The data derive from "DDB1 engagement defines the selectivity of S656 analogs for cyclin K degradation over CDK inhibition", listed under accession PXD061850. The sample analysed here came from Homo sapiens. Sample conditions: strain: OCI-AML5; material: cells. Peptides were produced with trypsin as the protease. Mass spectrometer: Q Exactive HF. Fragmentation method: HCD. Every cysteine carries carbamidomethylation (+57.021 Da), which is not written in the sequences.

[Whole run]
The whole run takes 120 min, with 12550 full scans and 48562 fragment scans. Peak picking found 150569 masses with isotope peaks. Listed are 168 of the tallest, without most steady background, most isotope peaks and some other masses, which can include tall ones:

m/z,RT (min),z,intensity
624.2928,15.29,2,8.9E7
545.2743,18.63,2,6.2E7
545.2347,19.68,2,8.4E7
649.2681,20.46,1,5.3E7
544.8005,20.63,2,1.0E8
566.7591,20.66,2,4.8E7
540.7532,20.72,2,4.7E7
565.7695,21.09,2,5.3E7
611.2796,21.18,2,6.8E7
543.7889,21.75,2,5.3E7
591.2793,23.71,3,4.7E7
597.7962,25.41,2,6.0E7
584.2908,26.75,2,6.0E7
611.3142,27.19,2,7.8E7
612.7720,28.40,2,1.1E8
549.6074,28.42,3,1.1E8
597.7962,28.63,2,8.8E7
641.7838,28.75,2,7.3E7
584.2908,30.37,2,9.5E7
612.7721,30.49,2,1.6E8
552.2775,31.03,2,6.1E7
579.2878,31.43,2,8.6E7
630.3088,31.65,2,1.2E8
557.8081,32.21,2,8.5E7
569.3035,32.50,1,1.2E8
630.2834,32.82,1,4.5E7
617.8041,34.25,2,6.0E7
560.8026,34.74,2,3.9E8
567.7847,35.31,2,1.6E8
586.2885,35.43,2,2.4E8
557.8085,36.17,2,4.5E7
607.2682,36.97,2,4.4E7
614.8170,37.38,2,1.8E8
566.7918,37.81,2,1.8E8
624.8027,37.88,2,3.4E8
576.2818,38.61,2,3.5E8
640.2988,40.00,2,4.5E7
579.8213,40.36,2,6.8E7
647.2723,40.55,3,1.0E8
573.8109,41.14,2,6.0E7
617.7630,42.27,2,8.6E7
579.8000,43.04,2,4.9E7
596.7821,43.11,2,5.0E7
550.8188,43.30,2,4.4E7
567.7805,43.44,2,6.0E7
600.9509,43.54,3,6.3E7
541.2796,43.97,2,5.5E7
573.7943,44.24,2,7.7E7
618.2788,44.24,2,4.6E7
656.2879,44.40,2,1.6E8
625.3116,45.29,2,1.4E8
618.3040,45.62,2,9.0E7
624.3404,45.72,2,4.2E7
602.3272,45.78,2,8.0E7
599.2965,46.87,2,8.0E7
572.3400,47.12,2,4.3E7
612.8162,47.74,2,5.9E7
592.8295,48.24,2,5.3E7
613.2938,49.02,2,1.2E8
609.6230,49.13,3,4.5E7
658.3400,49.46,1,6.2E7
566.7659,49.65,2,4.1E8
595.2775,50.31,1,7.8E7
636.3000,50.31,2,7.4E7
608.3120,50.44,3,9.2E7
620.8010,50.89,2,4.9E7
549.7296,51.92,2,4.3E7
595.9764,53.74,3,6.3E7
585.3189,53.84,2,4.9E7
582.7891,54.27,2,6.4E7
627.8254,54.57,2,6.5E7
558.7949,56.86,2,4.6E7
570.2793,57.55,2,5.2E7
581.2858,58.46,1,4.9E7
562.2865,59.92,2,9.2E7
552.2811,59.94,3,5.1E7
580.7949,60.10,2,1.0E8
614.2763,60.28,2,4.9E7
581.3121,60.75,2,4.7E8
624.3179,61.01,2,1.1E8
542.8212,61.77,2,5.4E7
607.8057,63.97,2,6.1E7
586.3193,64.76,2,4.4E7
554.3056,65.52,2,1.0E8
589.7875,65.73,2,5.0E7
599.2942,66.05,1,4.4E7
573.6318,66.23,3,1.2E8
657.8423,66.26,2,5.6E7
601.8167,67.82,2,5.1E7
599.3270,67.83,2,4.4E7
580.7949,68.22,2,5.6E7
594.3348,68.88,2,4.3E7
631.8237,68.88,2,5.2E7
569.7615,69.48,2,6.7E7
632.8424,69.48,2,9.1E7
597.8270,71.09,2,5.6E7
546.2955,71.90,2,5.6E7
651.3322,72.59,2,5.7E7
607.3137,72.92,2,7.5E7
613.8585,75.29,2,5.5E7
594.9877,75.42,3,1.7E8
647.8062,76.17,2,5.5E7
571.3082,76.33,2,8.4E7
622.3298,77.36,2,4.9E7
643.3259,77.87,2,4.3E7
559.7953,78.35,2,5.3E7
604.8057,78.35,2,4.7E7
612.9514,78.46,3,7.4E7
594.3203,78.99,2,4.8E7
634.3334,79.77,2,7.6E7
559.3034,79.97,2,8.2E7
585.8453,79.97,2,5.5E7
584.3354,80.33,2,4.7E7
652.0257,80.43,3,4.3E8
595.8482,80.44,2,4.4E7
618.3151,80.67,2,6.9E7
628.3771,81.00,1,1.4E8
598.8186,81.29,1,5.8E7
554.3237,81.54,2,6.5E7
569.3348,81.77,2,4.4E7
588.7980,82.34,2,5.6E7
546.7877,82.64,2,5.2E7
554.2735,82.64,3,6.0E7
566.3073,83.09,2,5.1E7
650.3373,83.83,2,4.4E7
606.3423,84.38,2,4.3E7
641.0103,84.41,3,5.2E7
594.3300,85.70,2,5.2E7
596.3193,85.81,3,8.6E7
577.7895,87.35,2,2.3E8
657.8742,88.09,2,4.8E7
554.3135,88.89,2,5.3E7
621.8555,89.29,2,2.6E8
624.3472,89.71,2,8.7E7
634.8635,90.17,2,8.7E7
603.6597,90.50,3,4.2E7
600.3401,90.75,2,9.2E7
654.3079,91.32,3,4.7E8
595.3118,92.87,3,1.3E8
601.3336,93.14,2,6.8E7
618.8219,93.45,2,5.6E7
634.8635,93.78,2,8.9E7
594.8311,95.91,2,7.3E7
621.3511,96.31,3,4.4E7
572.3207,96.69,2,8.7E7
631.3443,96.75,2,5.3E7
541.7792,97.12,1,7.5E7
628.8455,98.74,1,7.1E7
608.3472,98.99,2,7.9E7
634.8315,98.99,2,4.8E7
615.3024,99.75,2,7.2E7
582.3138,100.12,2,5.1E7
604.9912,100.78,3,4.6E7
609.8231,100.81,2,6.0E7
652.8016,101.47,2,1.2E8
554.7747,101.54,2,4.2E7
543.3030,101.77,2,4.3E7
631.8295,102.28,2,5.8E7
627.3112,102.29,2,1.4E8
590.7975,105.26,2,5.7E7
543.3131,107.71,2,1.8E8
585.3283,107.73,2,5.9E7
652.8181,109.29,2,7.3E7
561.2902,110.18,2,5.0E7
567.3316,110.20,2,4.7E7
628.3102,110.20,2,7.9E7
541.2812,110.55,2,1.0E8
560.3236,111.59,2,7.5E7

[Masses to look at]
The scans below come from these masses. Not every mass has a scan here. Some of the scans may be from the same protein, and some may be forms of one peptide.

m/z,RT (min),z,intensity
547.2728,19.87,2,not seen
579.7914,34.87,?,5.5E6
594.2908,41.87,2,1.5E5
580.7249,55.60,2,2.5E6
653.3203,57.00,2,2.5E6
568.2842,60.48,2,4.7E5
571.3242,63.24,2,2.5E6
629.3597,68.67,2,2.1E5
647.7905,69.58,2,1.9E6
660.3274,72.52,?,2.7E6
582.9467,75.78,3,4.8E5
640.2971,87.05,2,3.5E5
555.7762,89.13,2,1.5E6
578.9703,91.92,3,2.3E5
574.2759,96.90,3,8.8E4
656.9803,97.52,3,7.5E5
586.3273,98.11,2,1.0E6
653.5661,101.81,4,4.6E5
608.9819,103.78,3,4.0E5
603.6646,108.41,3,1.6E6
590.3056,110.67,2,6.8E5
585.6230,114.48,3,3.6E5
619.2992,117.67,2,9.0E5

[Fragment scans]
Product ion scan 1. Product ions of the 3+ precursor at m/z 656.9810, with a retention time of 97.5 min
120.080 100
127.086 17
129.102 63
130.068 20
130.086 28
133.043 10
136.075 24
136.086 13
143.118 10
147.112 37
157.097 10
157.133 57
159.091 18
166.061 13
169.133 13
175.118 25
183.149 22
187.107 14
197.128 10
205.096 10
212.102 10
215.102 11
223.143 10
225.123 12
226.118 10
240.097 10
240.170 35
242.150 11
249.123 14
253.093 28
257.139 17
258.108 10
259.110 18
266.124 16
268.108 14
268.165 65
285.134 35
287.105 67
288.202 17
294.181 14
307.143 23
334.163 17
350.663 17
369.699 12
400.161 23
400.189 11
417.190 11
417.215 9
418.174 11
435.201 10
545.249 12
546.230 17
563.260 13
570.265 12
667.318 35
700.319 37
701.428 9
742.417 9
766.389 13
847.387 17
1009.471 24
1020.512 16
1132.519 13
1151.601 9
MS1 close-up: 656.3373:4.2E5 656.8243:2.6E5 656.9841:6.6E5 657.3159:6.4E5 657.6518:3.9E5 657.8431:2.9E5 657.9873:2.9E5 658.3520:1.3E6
Candidates: {"KSPCPPTGGTHDQSSKER": "45%", "something else": "55%"}
Fragment annotation: 700.32 [y13²⁺], 667.32 [b6], 175.12 [y1], 334.16 [b6²⁺], 570.27 [b5], 157.10 [b3²⁺], 133.04 [immonium C(cam)]

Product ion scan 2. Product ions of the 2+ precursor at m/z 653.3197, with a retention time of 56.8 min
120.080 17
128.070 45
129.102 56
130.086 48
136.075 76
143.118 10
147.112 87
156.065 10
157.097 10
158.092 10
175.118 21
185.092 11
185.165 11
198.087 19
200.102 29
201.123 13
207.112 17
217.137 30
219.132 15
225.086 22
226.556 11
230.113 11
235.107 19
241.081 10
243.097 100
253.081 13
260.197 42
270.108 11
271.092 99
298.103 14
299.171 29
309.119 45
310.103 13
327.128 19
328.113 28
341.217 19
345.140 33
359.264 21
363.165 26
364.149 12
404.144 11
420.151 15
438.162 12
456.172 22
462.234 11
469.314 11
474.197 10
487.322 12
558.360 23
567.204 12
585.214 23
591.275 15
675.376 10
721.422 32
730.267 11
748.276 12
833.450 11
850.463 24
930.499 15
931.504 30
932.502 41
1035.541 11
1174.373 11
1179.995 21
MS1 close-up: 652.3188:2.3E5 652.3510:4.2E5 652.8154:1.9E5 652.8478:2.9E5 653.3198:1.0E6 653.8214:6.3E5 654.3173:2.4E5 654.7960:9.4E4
Candidates: {"(+26)-EDGQEYAQVIK": "85%", "something else": "15%"}
Fragment annotation: 243.10 [a2], 271.09 [b2], 147.11 [y1], 136.08 [immonium Y], 129.10 [y1-H2O], 130.09 [y1-NH3], 128.07 [a1], 260.20 [y2], 721.42 [y6], 200.10 [AQ internal], 299.17 [AQV internal], 328.11 [b3], 363.17 [YAQ internal], 850.46 [y7], 558.36 [y5], 585.21 [b5], 456.17 [b4], 359.26 [y3], 235.11 [YA internal], 341.22 [QVI internal], 207.11 [YA-CO internal], 253.08 [b2-H2O], 310.10 [b3-H2O], 748.28 [b6], 438.16 [b4-H2O], 567.20 [b5-H2O], 364.15 [EYA internal], 487.32 [y4], 1035.54 [y9], 462.23 [YAQV internal], 730.27 [b6-H2O], 469.31 [y4-H2O], 156.07 [b1]

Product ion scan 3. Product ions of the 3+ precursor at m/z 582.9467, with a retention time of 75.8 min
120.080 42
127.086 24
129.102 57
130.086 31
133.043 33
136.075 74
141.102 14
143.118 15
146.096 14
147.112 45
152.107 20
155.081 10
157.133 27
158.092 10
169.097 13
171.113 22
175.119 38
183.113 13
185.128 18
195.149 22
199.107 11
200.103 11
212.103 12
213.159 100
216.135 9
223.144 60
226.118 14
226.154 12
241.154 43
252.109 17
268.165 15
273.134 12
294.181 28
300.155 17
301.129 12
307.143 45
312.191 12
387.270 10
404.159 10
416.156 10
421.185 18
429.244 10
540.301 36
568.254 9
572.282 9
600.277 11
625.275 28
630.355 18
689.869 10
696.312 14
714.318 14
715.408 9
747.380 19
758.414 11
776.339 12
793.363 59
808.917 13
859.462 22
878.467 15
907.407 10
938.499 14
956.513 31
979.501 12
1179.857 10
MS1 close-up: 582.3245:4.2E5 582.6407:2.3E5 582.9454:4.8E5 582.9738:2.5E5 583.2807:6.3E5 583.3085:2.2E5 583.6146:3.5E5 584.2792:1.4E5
Candidates: {"(+26)-LTALDYHNPAGFNCK": "90%"}
Fragment annotation: 213.16 [a2], 136.08 [immonium Y], 223.14 [b2-H2O], 793.36 [y7], 129.10 [y1-H2O], 147.11 [y1], 307.14 [y2], 241.15 [b2], 120.08 [immonium F], 540.30 [b5], 133.04 [immonium C(cam)], 130.09 [y1-NH3], 294.18 [b3-H2O], 625.28 [y5], 157.13 [AL-CO internal], 185.13 [AL internal], 421.19 [y3], 300.16 [ALD internal], 252.11 [HN internal], 696.31 [y6], 226.12 [PAG internal], 141.10 [PA-CO internal], 169.10 [PA internal], 212.10 [NP internal], 273.13 [YH-CO internal], 776.34 [y7-NH3], 301.13 [YH internal], 312.19 [b3], 907.41 [y8], 416.16 [DYH internal], 404.16 [y3-NH3], 568.25 [y4]

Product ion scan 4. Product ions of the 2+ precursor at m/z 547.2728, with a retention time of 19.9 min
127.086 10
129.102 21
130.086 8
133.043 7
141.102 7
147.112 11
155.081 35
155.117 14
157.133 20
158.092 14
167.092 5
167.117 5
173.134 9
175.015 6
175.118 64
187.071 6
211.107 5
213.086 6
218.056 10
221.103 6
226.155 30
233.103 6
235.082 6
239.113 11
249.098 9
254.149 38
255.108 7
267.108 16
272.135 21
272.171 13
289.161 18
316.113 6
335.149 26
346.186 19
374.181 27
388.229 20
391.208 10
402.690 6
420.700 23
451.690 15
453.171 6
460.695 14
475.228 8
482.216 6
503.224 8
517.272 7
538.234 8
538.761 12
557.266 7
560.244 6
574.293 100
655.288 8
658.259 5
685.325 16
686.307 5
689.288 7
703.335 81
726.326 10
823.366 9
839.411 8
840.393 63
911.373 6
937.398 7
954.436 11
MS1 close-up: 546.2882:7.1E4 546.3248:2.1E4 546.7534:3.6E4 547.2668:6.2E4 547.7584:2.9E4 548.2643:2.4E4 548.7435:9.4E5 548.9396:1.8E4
Candidates: {"(+26)-INHEGEVNR": "90%"}
Fragment annotation: 574.29 [y5], 703.34 [y6], 175.12 [y1], 840.39 [y7], 254.15 [b2], 226.16 [a2], 374.18 [b3-NH3], 420.70 [y7²⁺], 272.14 [y2-NH3], 388.23 [y3], 289.16 [y2], 267.11 [HE internal], 685.33 [y6-H2O], 158.09 [y1-NH3], 538.76 [prec-NH3²⁺], 954.44 [y8], 239.11 [HE-CO internal], 391.21 [b3], 249.10 [HE-H2O internal], 823.37 [y7-NH3], 503.22 [b4-NH3], 689.29 [b6-NH3], 557.27 [y5-NH3], 517.27 [y4], 316.11 [EGE internal], 453.17 [HEGE internal], 187.07 [EG internal], 560.24 [b5-NH3], 686.31 [y6-NH3]

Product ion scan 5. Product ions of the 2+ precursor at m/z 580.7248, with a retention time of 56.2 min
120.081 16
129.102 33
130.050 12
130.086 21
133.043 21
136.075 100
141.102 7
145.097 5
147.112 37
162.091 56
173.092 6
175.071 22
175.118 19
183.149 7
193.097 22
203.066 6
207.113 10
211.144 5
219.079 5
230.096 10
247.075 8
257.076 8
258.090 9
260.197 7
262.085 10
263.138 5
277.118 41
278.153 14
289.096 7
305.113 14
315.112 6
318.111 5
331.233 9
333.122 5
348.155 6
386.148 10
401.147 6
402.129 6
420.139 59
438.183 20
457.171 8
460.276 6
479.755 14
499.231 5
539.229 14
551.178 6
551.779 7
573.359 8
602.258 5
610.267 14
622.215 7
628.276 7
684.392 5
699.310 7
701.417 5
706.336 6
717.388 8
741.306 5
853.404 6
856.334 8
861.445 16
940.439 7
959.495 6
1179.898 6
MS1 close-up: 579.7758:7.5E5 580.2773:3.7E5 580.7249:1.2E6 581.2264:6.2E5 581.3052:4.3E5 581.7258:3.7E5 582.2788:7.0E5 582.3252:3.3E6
Candidates: {"(+26)-YDDMATCMK": "90%"}
Fragment annotation: 136.08 [immonium Y], 420.14 [b3], 162.09 [a1], 277.12 [a2], 147.11 [y1], 129.10 [y1-H2O], 133.04 [immonium C(cam)], 130.09 [y1-NH3], 438.18 [y3], 539.23 [y4], 278.15 [y2], 305.11 [b2], 610.27 [y5], 262.09 [TC internal], 856.33 [y7], 247.08 [DM internal], 622.22 [b5], 315.11 [ATC-H2O internal], 173.09 [AT internal], 551.18 [b4], 402.13 [b3-H2O], 741.31 [y6], 145.10 [AT-CO internal], 318.11 [DMA internal], 333.12 [ATC internal], 219.08 [DM-CO internal]

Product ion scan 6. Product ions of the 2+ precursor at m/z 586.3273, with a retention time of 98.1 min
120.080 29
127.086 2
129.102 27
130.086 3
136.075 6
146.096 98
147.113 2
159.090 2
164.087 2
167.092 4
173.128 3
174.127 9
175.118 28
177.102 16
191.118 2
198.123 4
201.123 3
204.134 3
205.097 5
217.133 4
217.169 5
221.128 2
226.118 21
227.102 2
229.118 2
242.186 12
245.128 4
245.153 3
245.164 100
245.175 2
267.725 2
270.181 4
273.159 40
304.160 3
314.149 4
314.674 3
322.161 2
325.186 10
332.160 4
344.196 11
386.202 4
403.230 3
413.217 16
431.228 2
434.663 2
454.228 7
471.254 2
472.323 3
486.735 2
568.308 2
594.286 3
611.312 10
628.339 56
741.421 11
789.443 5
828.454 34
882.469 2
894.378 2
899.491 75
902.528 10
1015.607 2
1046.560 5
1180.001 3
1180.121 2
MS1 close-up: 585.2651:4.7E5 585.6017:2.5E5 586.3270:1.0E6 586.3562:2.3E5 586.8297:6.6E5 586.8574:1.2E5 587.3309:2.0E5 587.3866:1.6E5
Candidates: {"(+26)-VFASLPQVER": "85%", "something else": "15%"}
Fragment annotation: 245.16 [a2], 899.49 [y8], 628.34 [y5], 273.16 [b2], 828.45 [y7], 120.08 [immonium F], 175.12 [y1], 226.12 [PQ internal], 413.22 [b4-H2O], 344.20 [b3], 741.42 [y6], 611.31 [y5-NH3], 325.19 [PQV internal], 454.23 [PQVE internal], 1046.56 [y9], 386.20 [y3-NH3], 198.12 [PQ-CO internal], 173.13 [SL-CO internal], 314.67 [y5²⁺], 304.16 [y2], 403.23 [y3], 201.12 [SL internal], 431.23 [b4], 882.47 [y8-NH3], 229.12 [VE internal]

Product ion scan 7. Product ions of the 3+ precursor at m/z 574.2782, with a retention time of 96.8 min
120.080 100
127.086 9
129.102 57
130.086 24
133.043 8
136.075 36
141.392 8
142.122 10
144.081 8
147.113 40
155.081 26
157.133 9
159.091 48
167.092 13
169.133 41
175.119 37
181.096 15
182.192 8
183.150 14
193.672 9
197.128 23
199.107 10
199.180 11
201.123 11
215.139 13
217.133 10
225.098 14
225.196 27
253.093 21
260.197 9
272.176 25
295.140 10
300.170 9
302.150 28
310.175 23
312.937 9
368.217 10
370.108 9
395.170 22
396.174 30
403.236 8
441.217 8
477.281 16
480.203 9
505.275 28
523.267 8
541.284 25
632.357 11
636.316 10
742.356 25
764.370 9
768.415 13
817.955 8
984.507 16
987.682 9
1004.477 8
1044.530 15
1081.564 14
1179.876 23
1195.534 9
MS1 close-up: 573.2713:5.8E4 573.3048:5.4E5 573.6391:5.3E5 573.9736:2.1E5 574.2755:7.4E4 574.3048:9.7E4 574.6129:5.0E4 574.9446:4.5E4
Candidates: {"(+26)-LLDHMQNTPGFMYK": "90%"}
Fragment annotation: 120.08 [immonium F], 129.10 [y1-H2O], 147.11 [y1], 136.08 [immonium Y], 302.15 [PGF internal], 505.28 [b4], 225.20 [a2], 742.36 [y6], 130.09 [y1-NH3], 310.18 [y2], 477.28 [a4], 368.22 [b3], 636.32 [b5], 764.37 [b6], 441.22 [y3]

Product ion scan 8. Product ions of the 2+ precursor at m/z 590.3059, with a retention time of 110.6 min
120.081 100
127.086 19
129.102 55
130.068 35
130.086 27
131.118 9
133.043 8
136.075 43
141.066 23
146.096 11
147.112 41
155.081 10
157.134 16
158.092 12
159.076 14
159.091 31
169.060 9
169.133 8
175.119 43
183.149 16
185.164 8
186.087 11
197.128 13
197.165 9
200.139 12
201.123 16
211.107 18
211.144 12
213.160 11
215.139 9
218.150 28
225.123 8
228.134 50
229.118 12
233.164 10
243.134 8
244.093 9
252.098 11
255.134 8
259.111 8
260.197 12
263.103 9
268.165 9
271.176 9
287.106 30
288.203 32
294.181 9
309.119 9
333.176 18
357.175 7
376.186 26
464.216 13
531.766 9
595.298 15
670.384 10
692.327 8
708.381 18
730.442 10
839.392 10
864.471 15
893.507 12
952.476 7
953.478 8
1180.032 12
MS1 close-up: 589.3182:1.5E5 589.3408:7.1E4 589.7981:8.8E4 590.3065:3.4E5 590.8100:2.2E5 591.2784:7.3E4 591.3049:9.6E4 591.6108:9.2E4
Candidates: {"VQIFDLMDAK": "99%"}
Fragment annotation: 120.08 [immonium F], 129.10 [y1-H2O], 228.13 [b2], 147.11 [y1], 218.15 [y2], 130.09 [y1-NH3], 376.19 [IFD internal], 333.18 [y3], 211.11 [b2-NH3], 201.12 [y2-NH3], 464.22 [y4], 200.14 [a2], 839.39 [y7], 531.77 [y9-H2O²⁺], 692.33 [y6], 953.48 [y8 M+1], 952.48 [y8]

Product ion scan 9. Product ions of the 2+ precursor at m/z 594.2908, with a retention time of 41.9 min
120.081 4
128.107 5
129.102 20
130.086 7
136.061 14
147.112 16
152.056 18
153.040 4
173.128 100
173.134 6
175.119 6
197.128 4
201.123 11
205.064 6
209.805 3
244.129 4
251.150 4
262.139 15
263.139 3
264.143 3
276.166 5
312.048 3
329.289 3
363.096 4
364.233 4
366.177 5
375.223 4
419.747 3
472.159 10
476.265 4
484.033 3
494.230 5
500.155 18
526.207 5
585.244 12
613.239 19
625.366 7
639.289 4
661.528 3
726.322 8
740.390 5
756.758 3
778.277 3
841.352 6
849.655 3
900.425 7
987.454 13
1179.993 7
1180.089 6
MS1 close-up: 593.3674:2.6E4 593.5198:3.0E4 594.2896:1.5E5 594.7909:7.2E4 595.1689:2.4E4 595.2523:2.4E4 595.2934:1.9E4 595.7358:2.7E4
Candidates: {"SISCDHLIDK": "99%"}
Fragment annotation: 173.13 [a2], 129.10 [y1-H2O], 500.16 [SCDH internal], 147.11 [y1], 262.14 [y2], 987.45 [y8], 201.12 [b2], 625.37 [y5], 900.43 [y7], 130.09 [y1-NH3], 366.18 [DHL internal], 494.23 [y8²⁺], 740.39 [y6], 526.21 [CDHL internal], 251.15 [HL internal], 364.23 [HLI internal], 375.22 [y3], 363.10 [SCD internal], 244.13 [y2-H2O]

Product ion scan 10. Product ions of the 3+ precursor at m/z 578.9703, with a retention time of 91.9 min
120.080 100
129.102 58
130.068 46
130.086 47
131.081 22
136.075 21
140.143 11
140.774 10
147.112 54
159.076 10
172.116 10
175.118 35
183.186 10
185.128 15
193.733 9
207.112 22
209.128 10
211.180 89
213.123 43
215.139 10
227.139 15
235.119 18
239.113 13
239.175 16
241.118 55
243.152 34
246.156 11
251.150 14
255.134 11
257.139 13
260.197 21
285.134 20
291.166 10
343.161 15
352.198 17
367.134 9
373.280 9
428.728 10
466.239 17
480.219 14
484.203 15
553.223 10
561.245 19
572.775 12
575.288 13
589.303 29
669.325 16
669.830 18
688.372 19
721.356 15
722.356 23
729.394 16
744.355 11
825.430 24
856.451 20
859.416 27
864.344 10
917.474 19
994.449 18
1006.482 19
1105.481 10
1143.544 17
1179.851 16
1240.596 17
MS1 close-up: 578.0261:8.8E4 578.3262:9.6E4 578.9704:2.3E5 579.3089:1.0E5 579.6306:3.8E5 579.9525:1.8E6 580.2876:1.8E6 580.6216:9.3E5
Candidates: {"(+26)-VDQDSALHNDLQILK": "40%", "something else": "60%"}
Fragment annotation: 129.10 [y1-H2O], 241.12 [b2], 147.11 [y1], 130.09 [y1-NH3], 213.12 [a2], 260.20 [y2], 561.25 [b10²⁺], 484.20 [b4], 553.22 [b5-H2O], 373.28 [y3]

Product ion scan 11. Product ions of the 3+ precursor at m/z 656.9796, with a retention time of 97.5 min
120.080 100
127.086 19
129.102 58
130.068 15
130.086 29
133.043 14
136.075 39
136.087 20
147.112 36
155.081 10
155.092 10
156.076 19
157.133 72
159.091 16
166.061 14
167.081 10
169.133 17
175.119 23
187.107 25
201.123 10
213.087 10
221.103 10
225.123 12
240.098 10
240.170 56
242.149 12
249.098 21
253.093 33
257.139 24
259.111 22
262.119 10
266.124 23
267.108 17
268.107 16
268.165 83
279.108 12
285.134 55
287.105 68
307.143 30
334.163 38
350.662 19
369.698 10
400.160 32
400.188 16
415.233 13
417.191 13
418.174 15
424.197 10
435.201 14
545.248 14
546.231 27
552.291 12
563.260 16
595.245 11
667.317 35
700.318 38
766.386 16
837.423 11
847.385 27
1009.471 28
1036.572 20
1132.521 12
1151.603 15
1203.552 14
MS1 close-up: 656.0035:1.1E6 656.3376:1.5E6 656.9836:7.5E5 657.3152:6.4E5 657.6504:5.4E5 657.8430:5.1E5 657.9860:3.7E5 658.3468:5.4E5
Candidates: {"KSPCPPTGGTHDQSSKER": "45%", "something else": "55%"}
Fragment annotation: 700.32 [y13²⁺], 334.16 [b6²⁺], 667.32 [b6], 175.12 [y1], 133.04 [immonium C(cam)], 415.23 [y3-NH3]

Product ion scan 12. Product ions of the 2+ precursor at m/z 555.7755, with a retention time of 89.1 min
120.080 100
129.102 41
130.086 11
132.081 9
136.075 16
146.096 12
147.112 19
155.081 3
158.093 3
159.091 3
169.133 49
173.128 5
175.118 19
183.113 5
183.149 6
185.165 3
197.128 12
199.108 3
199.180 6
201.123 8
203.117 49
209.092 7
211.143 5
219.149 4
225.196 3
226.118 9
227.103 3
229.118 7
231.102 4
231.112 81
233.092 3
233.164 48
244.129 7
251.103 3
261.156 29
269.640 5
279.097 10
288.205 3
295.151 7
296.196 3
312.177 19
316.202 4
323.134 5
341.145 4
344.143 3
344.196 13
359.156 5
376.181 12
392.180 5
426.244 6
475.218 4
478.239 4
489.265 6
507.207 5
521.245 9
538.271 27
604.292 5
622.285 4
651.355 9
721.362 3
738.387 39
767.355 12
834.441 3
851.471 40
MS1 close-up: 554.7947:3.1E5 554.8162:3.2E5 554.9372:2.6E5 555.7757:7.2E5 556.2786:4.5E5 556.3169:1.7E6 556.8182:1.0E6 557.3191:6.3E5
Candidates: {"(+26)-FGIYDIDNK": "85%", "something else": "15%"}
Fragment annotation: 120.08 [immonium F], 231.11 [b2], 203.12 [a2], 129.10 [y1-H2O], 261.16 [y2], 147.11 [y1], 136.08 [immonium Y], 344.20 [b3], 146.10 [a1], 376.18 [y3], 767.36 [y6], 130.09 [y1-NH3], 279.10 [YD internal], 201.12 [DI-CO internal], 244.13 [y2-NH3], 229.12 [DI internal], 489.27 [y4], 392.18 [IYD internal], 359.16 [y3-NH3], 604.29 [y5], 507.21 [YDID internal], 316.20 [a3], 622.29 [b5], 251.10 [YD-CO internal], 344.14 [DID internal]

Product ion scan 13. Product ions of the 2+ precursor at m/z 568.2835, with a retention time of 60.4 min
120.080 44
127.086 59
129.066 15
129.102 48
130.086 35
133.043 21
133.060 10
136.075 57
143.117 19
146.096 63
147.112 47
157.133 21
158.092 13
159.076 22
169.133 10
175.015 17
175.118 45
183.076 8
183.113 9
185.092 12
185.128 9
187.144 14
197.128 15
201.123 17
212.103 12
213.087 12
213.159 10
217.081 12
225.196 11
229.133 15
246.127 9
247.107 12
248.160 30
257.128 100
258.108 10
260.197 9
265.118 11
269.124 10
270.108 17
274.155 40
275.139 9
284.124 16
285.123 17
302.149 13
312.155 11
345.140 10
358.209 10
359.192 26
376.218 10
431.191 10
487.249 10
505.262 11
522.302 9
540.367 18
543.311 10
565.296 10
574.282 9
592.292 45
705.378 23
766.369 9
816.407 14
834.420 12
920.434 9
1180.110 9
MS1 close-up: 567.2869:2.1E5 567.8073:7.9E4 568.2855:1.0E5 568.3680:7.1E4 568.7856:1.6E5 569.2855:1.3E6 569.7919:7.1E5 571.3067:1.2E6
Candidates: {"(+26)-QFELSEQTK": "80%", "something else": "20%"}
Fragment annotation: 127.09 [a1], 129.10 [y1-H2O], 147.11 [y1], 592.29 [y5], 120.08 [immonium F], 274.16 [a2], 130.09 [y1-NH3], 248.16 [y2], 359.19 [y3-NH3], 705.38 [y6], 285.12 [b2-NH3], 816.41 [y7-H2O], 302.15 [b2], 834.42 [y7], 505.26 [y4], 487.25 [y4-H2O], 345.14 [SEQ internal], 431.19 [b3], 376.22 [y3], 358.21 [y3-H2O], 574.28 [y5-H2O]

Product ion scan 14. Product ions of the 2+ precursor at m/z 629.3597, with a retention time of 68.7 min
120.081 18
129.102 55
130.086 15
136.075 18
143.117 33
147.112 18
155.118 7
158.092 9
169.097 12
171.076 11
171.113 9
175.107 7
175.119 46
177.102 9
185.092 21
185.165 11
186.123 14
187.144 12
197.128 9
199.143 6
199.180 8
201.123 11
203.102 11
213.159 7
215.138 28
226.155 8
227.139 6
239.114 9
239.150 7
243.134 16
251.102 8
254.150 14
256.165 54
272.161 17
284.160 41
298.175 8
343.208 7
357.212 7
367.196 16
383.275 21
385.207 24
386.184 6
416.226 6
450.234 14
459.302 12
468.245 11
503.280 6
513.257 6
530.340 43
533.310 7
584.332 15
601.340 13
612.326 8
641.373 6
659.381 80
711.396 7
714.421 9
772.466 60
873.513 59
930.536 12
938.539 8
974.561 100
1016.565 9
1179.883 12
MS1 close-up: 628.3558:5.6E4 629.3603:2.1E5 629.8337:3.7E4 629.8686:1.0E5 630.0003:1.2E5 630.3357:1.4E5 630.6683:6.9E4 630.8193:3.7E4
Candidates: {"(+26)-ISGTTALQEALK": "35%", "something else": "65%"}
Fragment annotation: 974.56 [y9], 772.47 [y7], 873.51 [y8], 129.10 [y1-H2O], 256.17 [a3], 284.16 [b3], 385.21 [b4], 147.11 [y1], 367.20 [b4-H2O], 130.09 [y1-NH3], 468.25 [b5-H2O], 357.21 [a4], 199.14 [a2], 227.14 [b2]

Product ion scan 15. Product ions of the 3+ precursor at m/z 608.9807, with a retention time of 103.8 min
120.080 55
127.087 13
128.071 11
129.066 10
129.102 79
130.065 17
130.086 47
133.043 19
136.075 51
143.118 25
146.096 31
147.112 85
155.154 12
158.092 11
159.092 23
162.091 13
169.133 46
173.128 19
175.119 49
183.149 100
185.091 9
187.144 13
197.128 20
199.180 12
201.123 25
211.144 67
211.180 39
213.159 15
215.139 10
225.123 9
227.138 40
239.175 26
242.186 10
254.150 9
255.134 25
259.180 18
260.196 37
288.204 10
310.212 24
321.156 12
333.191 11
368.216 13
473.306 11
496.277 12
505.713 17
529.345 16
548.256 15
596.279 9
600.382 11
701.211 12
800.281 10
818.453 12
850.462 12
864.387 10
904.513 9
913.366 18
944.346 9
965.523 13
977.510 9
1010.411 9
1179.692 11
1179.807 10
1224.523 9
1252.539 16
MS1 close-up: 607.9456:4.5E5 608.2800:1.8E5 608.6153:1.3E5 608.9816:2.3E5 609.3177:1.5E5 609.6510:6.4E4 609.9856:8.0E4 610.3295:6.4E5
Candidates: {"(+26)-LAVCQHCDLELSILK": "90%"}
Fragment annotation: 183.15 [a2], 147.11 [y1], 129.10 [y1-H2O], 211.14 [b2], 130.09 [y1-NH3], 260.20 [y2], 310.21 [b3], 133.04 [immonium C(cam)], 505.71 [b8²⁺], 1252.54 [b10], 187.14 [y3²⁺], 242.19 [y2-H2O], 1010.41 [b8]

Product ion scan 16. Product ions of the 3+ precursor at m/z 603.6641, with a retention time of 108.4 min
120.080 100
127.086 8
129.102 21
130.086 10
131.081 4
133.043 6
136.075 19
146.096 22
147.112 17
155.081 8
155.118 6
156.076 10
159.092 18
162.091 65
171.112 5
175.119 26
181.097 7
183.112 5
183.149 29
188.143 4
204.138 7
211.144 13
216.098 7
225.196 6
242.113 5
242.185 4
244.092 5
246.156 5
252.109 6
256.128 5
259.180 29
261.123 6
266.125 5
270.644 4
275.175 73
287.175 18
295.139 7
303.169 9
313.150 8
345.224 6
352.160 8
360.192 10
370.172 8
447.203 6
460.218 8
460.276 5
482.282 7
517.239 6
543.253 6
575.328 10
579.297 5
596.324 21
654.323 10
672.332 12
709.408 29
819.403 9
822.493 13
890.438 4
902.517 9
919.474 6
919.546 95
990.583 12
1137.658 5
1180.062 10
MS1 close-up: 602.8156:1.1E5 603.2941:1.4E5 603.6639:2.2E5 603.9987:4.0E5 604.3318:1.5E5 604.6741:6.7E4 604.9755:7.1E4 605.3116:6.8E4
Candidates: {"(+26)-LYGPTNFAPIINHVAR": "85%", "something else": "15%"}
Fragment annotation: 120.08 [immonium F], 919.55 [y8], 275.18 [a2], 709.41 [y6], 183.15 [PI-CO internal], 175.12 [y1], 596.32 [y5], 136.08 [immonium Y], 822.49 [y7], 211.14 [PI internal], 990.58 [y9], 672.33 [b6], 575.33 [PIINH internal], 654.32 [b6-H2O], 360.19 [b3], 303.17 [b2], 902.52 [y8-NH3], 819.40 [b7], 155.08 [GP internal], 313.15 [PTN internal], 127.09 [GP-CO internal], 370.17 [GPTN internal], 460.22 [PTNF internal], 482.28 [y4], 295.14 [PTN-H2O internal], 216.10 [TN internal], 345.22 [y3], 252.11 [NH internal], 460.28 [y8²⁺], 246.16 [y2], 256.13 [GPT internal], 171.11 [VA internal], 1137.66 [y10], 579.30 [y5-NH3], 890.44 [b8]

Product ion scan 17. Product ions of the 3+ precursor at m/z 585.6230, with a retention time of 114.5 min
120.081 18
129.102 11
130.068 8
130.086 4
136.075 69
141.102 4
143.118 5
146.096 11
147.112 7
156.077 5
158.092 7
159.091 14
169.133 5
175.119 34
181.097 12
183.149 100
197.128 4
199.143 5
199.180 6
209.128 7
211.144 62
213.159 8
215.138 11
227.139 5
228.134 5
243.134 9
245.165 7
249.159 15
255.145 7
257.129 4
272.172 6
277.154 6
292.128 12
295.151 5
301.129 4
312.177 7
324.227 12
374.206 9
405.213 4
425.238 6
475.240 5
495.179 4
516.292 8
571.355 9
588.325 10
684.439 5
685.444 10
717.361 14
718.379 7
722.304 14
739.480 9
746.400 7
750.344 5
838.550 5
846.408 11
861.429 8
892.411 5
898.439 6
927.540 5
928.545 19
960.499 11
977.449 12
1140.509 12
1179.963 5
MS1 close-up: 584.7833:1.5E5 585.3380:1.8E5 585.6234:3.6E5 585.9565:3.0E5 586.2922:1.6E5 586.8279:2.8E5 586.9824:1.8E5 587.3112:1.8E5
Candidates: {"(+26)-AIIYQYMEEIYHR": "85%", "something else": "15%"}
Fragment annotation: 183.15 [a2], 136.08 [immonium Y], 211.14 [b2], 175.12 [y1], 249.16 [IY-CO internal], 717.36 [y5], 324.23 [b3], 977.45 [y7], 1140.51 [y8], 292.13 [YQ internal], 846.41 [y6], 215.14 [EI-CO internal], 588.33 [y4], 243.13 [EI internal], 312.18 [y2], 158.09 [y1-NH3], 277.15 [IY internal], 295.15 [y2-NH3], 475.24 [y3], 301.13 [YH internal], 405.21 [IYQ internal]

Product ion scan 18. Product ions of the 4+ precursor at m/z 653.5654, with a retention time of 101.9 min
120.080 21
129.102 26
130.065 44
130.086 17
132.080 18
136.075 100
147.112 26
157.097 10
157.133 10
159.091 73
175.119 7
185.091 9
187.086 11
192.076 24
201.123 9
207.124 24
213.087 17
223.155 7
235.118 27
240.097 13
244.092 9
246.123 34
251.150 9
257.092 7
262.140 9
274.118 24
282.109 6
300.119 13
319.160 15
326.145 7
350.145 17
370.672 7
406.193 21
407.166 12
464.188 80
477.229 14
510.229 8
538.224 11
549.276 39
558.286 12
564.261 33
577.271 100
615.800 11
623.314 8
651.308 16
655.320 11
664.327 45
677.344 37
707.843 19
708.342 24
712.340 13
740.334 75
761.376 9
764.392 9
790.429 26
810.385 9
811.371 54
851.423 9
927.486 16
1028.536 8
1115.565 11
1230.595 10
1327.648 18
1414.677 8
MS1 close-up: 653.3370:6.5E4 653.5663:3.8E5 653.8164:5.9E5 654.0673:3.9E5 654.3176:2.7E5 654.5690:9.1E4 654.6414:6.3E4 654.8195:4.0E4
Candidates: {"(+26)-AHDGGIYAISWSPDSTHLLSASGDK": "90%"}
Fragment annotation: 136.08 [immonium Y], 577.27 [b6], 464.19 [b5], 740.33 [b7], 159.09 [immonium W], 811.37 [b8], 664.33 [y13²⁺], 549.28 [y11-H2O²⁺], 677.34 [y7], 564.26 [y6], 235.12 [b2], 790.43 [y8], 129.10 [y1-H2O], 147.11 [y1], 708.34 [y14²⁺ M+1], 274.12 [y6-NH3²⁺], 207.12 [a2], 406.19 [y4], 707.84 [y14²⁺], 1327.65 [y13], 130.09 [y1-NH3], 213.09 [PD internal], 350.15 [b3], 927.49 [y9], 651.31 [PDSTHL internal], 319.16 [y3], 477.23 [y5], 712.34 [b20³⁺], 300.12 [SPD internal], 407.17 [b4], 558.29 [y11²⁺], 538.22 [PDSTH internal], 615.80 [y12²⁺], 1115.57 [y11], 655.32 [y13-H2O²⁺], 1230.60 [y12], 157.10 [SP-CO internal], 262.14 [y2], 201.12 [IS internal], 251.15 [HL internal], 185.09 [SP internal], 1028.54 [y10], 1414.68 [y14], 370.67 [b7²⁺], 223.16 [HL-CO internal], 326.15 [STH internal], 282.11 [SPD-H2O internal]

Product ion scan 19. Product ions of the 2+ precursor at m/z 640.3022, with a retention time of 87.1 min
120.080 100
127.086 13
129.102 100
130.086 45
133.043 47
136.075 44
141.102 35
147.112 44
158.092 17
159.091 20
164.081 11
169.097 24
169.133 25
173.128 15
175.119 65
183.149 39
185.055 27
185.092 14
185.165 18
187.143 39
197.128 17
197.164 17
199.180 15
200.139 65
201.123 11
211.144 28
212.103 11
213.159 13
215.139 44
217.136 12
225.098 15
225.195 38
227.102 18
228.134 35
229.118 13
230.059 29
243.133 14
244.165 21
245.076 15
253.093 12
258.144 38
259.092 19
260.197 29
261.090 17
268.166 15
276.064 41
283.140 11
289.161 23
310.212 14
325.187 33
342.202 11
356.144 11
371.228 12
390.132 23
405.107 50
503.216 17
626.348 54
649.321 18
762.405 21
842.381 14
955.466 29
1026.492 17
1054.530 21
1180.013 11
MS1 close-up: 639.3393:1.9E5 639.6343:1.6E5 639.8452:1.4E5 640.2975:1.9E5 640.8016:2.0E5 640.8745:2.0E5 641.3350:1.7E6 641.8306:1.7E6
Candidates: {"CDEILMEEIK": "99%"}
Fragment annotation: 129.10 [y1-H2O], 405.11 [b3], 133.04 [a1], 130.09 [y1-NH3], 147.11 [y1], 276.06 [b2], 260.20 [y2], 762.41 [y6], 649.32 [y5], 371.23 [y3-H2O]

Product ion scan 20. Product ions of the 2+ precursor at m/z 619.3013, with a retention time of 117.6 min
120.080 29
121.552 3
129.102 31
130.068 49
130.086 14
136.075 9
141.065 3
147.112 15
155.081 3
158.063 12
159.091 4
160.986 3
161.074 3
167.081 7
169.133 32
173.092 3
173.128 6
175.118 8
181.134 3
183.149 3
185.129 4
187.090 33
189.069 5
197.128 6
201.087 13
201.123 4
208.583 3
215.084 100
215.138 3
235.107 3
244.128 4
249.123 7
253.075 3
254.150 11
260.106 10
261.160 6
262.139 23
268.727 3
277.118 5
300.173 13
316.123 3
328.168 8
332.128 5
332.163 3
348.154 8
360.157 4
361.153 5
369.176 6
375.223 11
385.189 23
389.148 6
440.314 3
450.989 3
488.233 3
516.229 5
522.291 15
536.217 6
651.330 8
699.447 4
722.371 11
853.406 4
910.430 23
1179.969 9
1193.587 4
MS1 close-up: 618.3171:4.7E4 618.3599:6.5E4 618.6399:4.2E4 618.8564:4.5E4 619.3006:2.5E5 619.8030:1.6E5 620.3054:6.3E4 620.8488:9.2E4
Candidates: {"(+26)-MGIGMAEFLDK": "90%"}
Fragment annotation: 215.08 [b2], 130.07 [a1], 187.09 [a2], 129.10 [y1-H2O], 120.08 [immonium F], 262.14 [y2], 910.43 [y8], 385.19 [b4], 147.11 [y1], 522.29 [y4], 130.09 [y1-NH3], 300.17 [a3], 201.09 [AE internal], 158.06 [b1], 375.22 [y3], 722.37 [y6], 260.11 [GMA internal], 348.15 [AEF internal], 328.17 [b3], 651.33 [y5], 249.12 [EF-CO internal], 389.15 [GMAE internal], 261.16 [FL internal], 277.12 [EF internal], 189.07 [GM internal], 516.23 [b5], 332.13 [MAE internal], 244.13 [y2-H2O], 853.41 [y7], 488.23 [a5], 173.09 [AE-CO internal], 161.07 [GM-CO internal]

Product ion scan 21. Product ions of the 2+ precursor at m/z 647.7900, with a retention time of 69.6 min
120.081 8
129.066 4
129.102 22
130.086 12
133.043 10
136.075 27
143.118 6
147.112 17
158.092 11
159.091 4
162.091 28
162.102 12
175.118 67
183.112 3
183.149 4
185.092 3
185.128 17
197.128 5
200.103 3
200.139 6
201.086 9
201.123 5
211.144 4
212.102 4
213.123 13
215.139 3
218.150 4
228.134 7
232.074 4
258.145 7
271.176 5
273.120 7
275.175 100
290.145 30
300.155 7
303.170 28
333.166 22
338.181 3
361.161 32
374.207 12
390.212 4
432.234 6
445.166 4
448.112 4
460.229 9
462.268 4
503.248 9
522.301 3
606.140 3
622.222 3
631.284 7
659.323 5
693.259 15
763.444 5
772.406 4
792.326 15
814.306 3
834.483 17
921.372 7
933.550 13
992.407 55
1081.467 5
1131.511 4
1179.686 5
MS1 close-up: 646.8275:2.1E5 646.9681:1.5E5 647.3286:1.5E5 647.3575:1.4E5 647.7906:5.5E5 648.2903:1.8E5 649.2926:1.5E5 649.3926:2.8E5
Candidates: {"(+26)-YLAEVACGDDR": "70%", "something else": "30%"}
Fragment annotation: 275.18 [a2], 175.12 [y1], 992.41 [y9], 290.15 [y2], 162.09 [a1], 303.17 [b2], 136.08 [immonium Y], 185.13 [LA internal], 693.26 [y6], 792.33 [y7], 374.21 [b3], 158.09 [y1-NH3], 133.04 [immonium C(cam)], 201.09 [AE internal], 503.25 [b4], 300.16 [AEV internal], 273.12 [y2-NH3], 921.37 [y8], 448.11 [CGDD internal], 232.07 [AC internal], 445.17 [y4-NH3], 622.22 [y5]

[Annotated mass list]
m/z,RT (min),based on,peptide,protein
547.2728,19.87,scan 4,(+26)-INHEGEVNR,RBBP7 (or a close relative)
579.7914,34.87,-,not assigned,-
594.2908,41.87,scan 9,SISCDHLIDK,CPNE1
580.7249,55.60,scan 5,(+26)-YDDMATCMK,YWHAQ
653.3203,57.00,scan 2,(+26)-EDGQEYAQVIK,EIF1AY (or a close relative)
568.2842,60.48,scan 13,(+26)-QFELSEQTK (uncertain),"TATDN1, if the peptide is right"
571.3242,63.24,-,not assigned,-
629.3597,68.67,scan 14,(+26)-ISGTTALQEALK (only a guess),"CLIP1 (or a close relative), if the peptide is right"
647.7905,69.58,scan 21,(+26)-YLAEVACGDDR (uncertain),"YWHAQ, if the peptide is right"
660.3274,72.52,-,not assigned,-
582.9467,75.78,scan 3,(+26)-LTALDYHNPAGFNCK,RTRAF
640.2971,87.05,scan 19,CDEILMEEIK,RNF20
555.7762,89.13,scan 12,(+26)-FGIYDIDNK,CPNE1
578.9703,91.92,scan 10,(+26)-VDQDSALHNDLQILK (only a guess),"UBE2Q1, if the peptide is right"
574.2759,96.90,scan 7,(+26)-LLDHMQNTPGFMYK,DDX18
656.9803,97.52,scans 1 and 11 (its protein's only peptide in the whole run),KSPCPPTGGTHDQSSKER (only a guess),"SHROOM4, if the peptide is right (rests on one peptide)"
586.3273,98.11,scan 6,(+26)-VFASLPQVER,WDR1
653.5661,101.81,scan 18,(+26)-AHDGGIYAISWSPDSTHLLSASGDK,WDR1
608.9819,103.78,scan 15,(+26)-LAVCQHCDLELSILK,TRAFD1
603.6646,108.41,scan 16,(+26)-LYGPTNFAPIINHVAR,CPNE1
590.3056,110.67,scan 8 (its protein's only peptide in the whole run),VQIFDLMDAK,NEK7 (rests on one peptide)
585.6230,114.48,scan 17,(+26)-AIIYQYMEEIYHR,FDFT1
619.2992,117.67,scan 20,(+26)-MGIGMAEFLDK,FDFT1

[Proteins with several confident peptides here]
- Scans 6 and 18: 2 peptides of WD repeat-containing protein 1 (WDR1, O75083). These scans cover residues 8-17 and 232-256 of its 606 residues.
- Scans 9, 12 and 16: 3 peptides of Copine-1 (CPNE1, Q99829). These scans cover residues 11-20, 76-84 and 385-400 of its 537 residues.
- Scans 17 and 20: 2 peptides of Squalene synthase (FDFT1, P37268). These scans cover residues 150-160 and 336-348 of its 417 residues.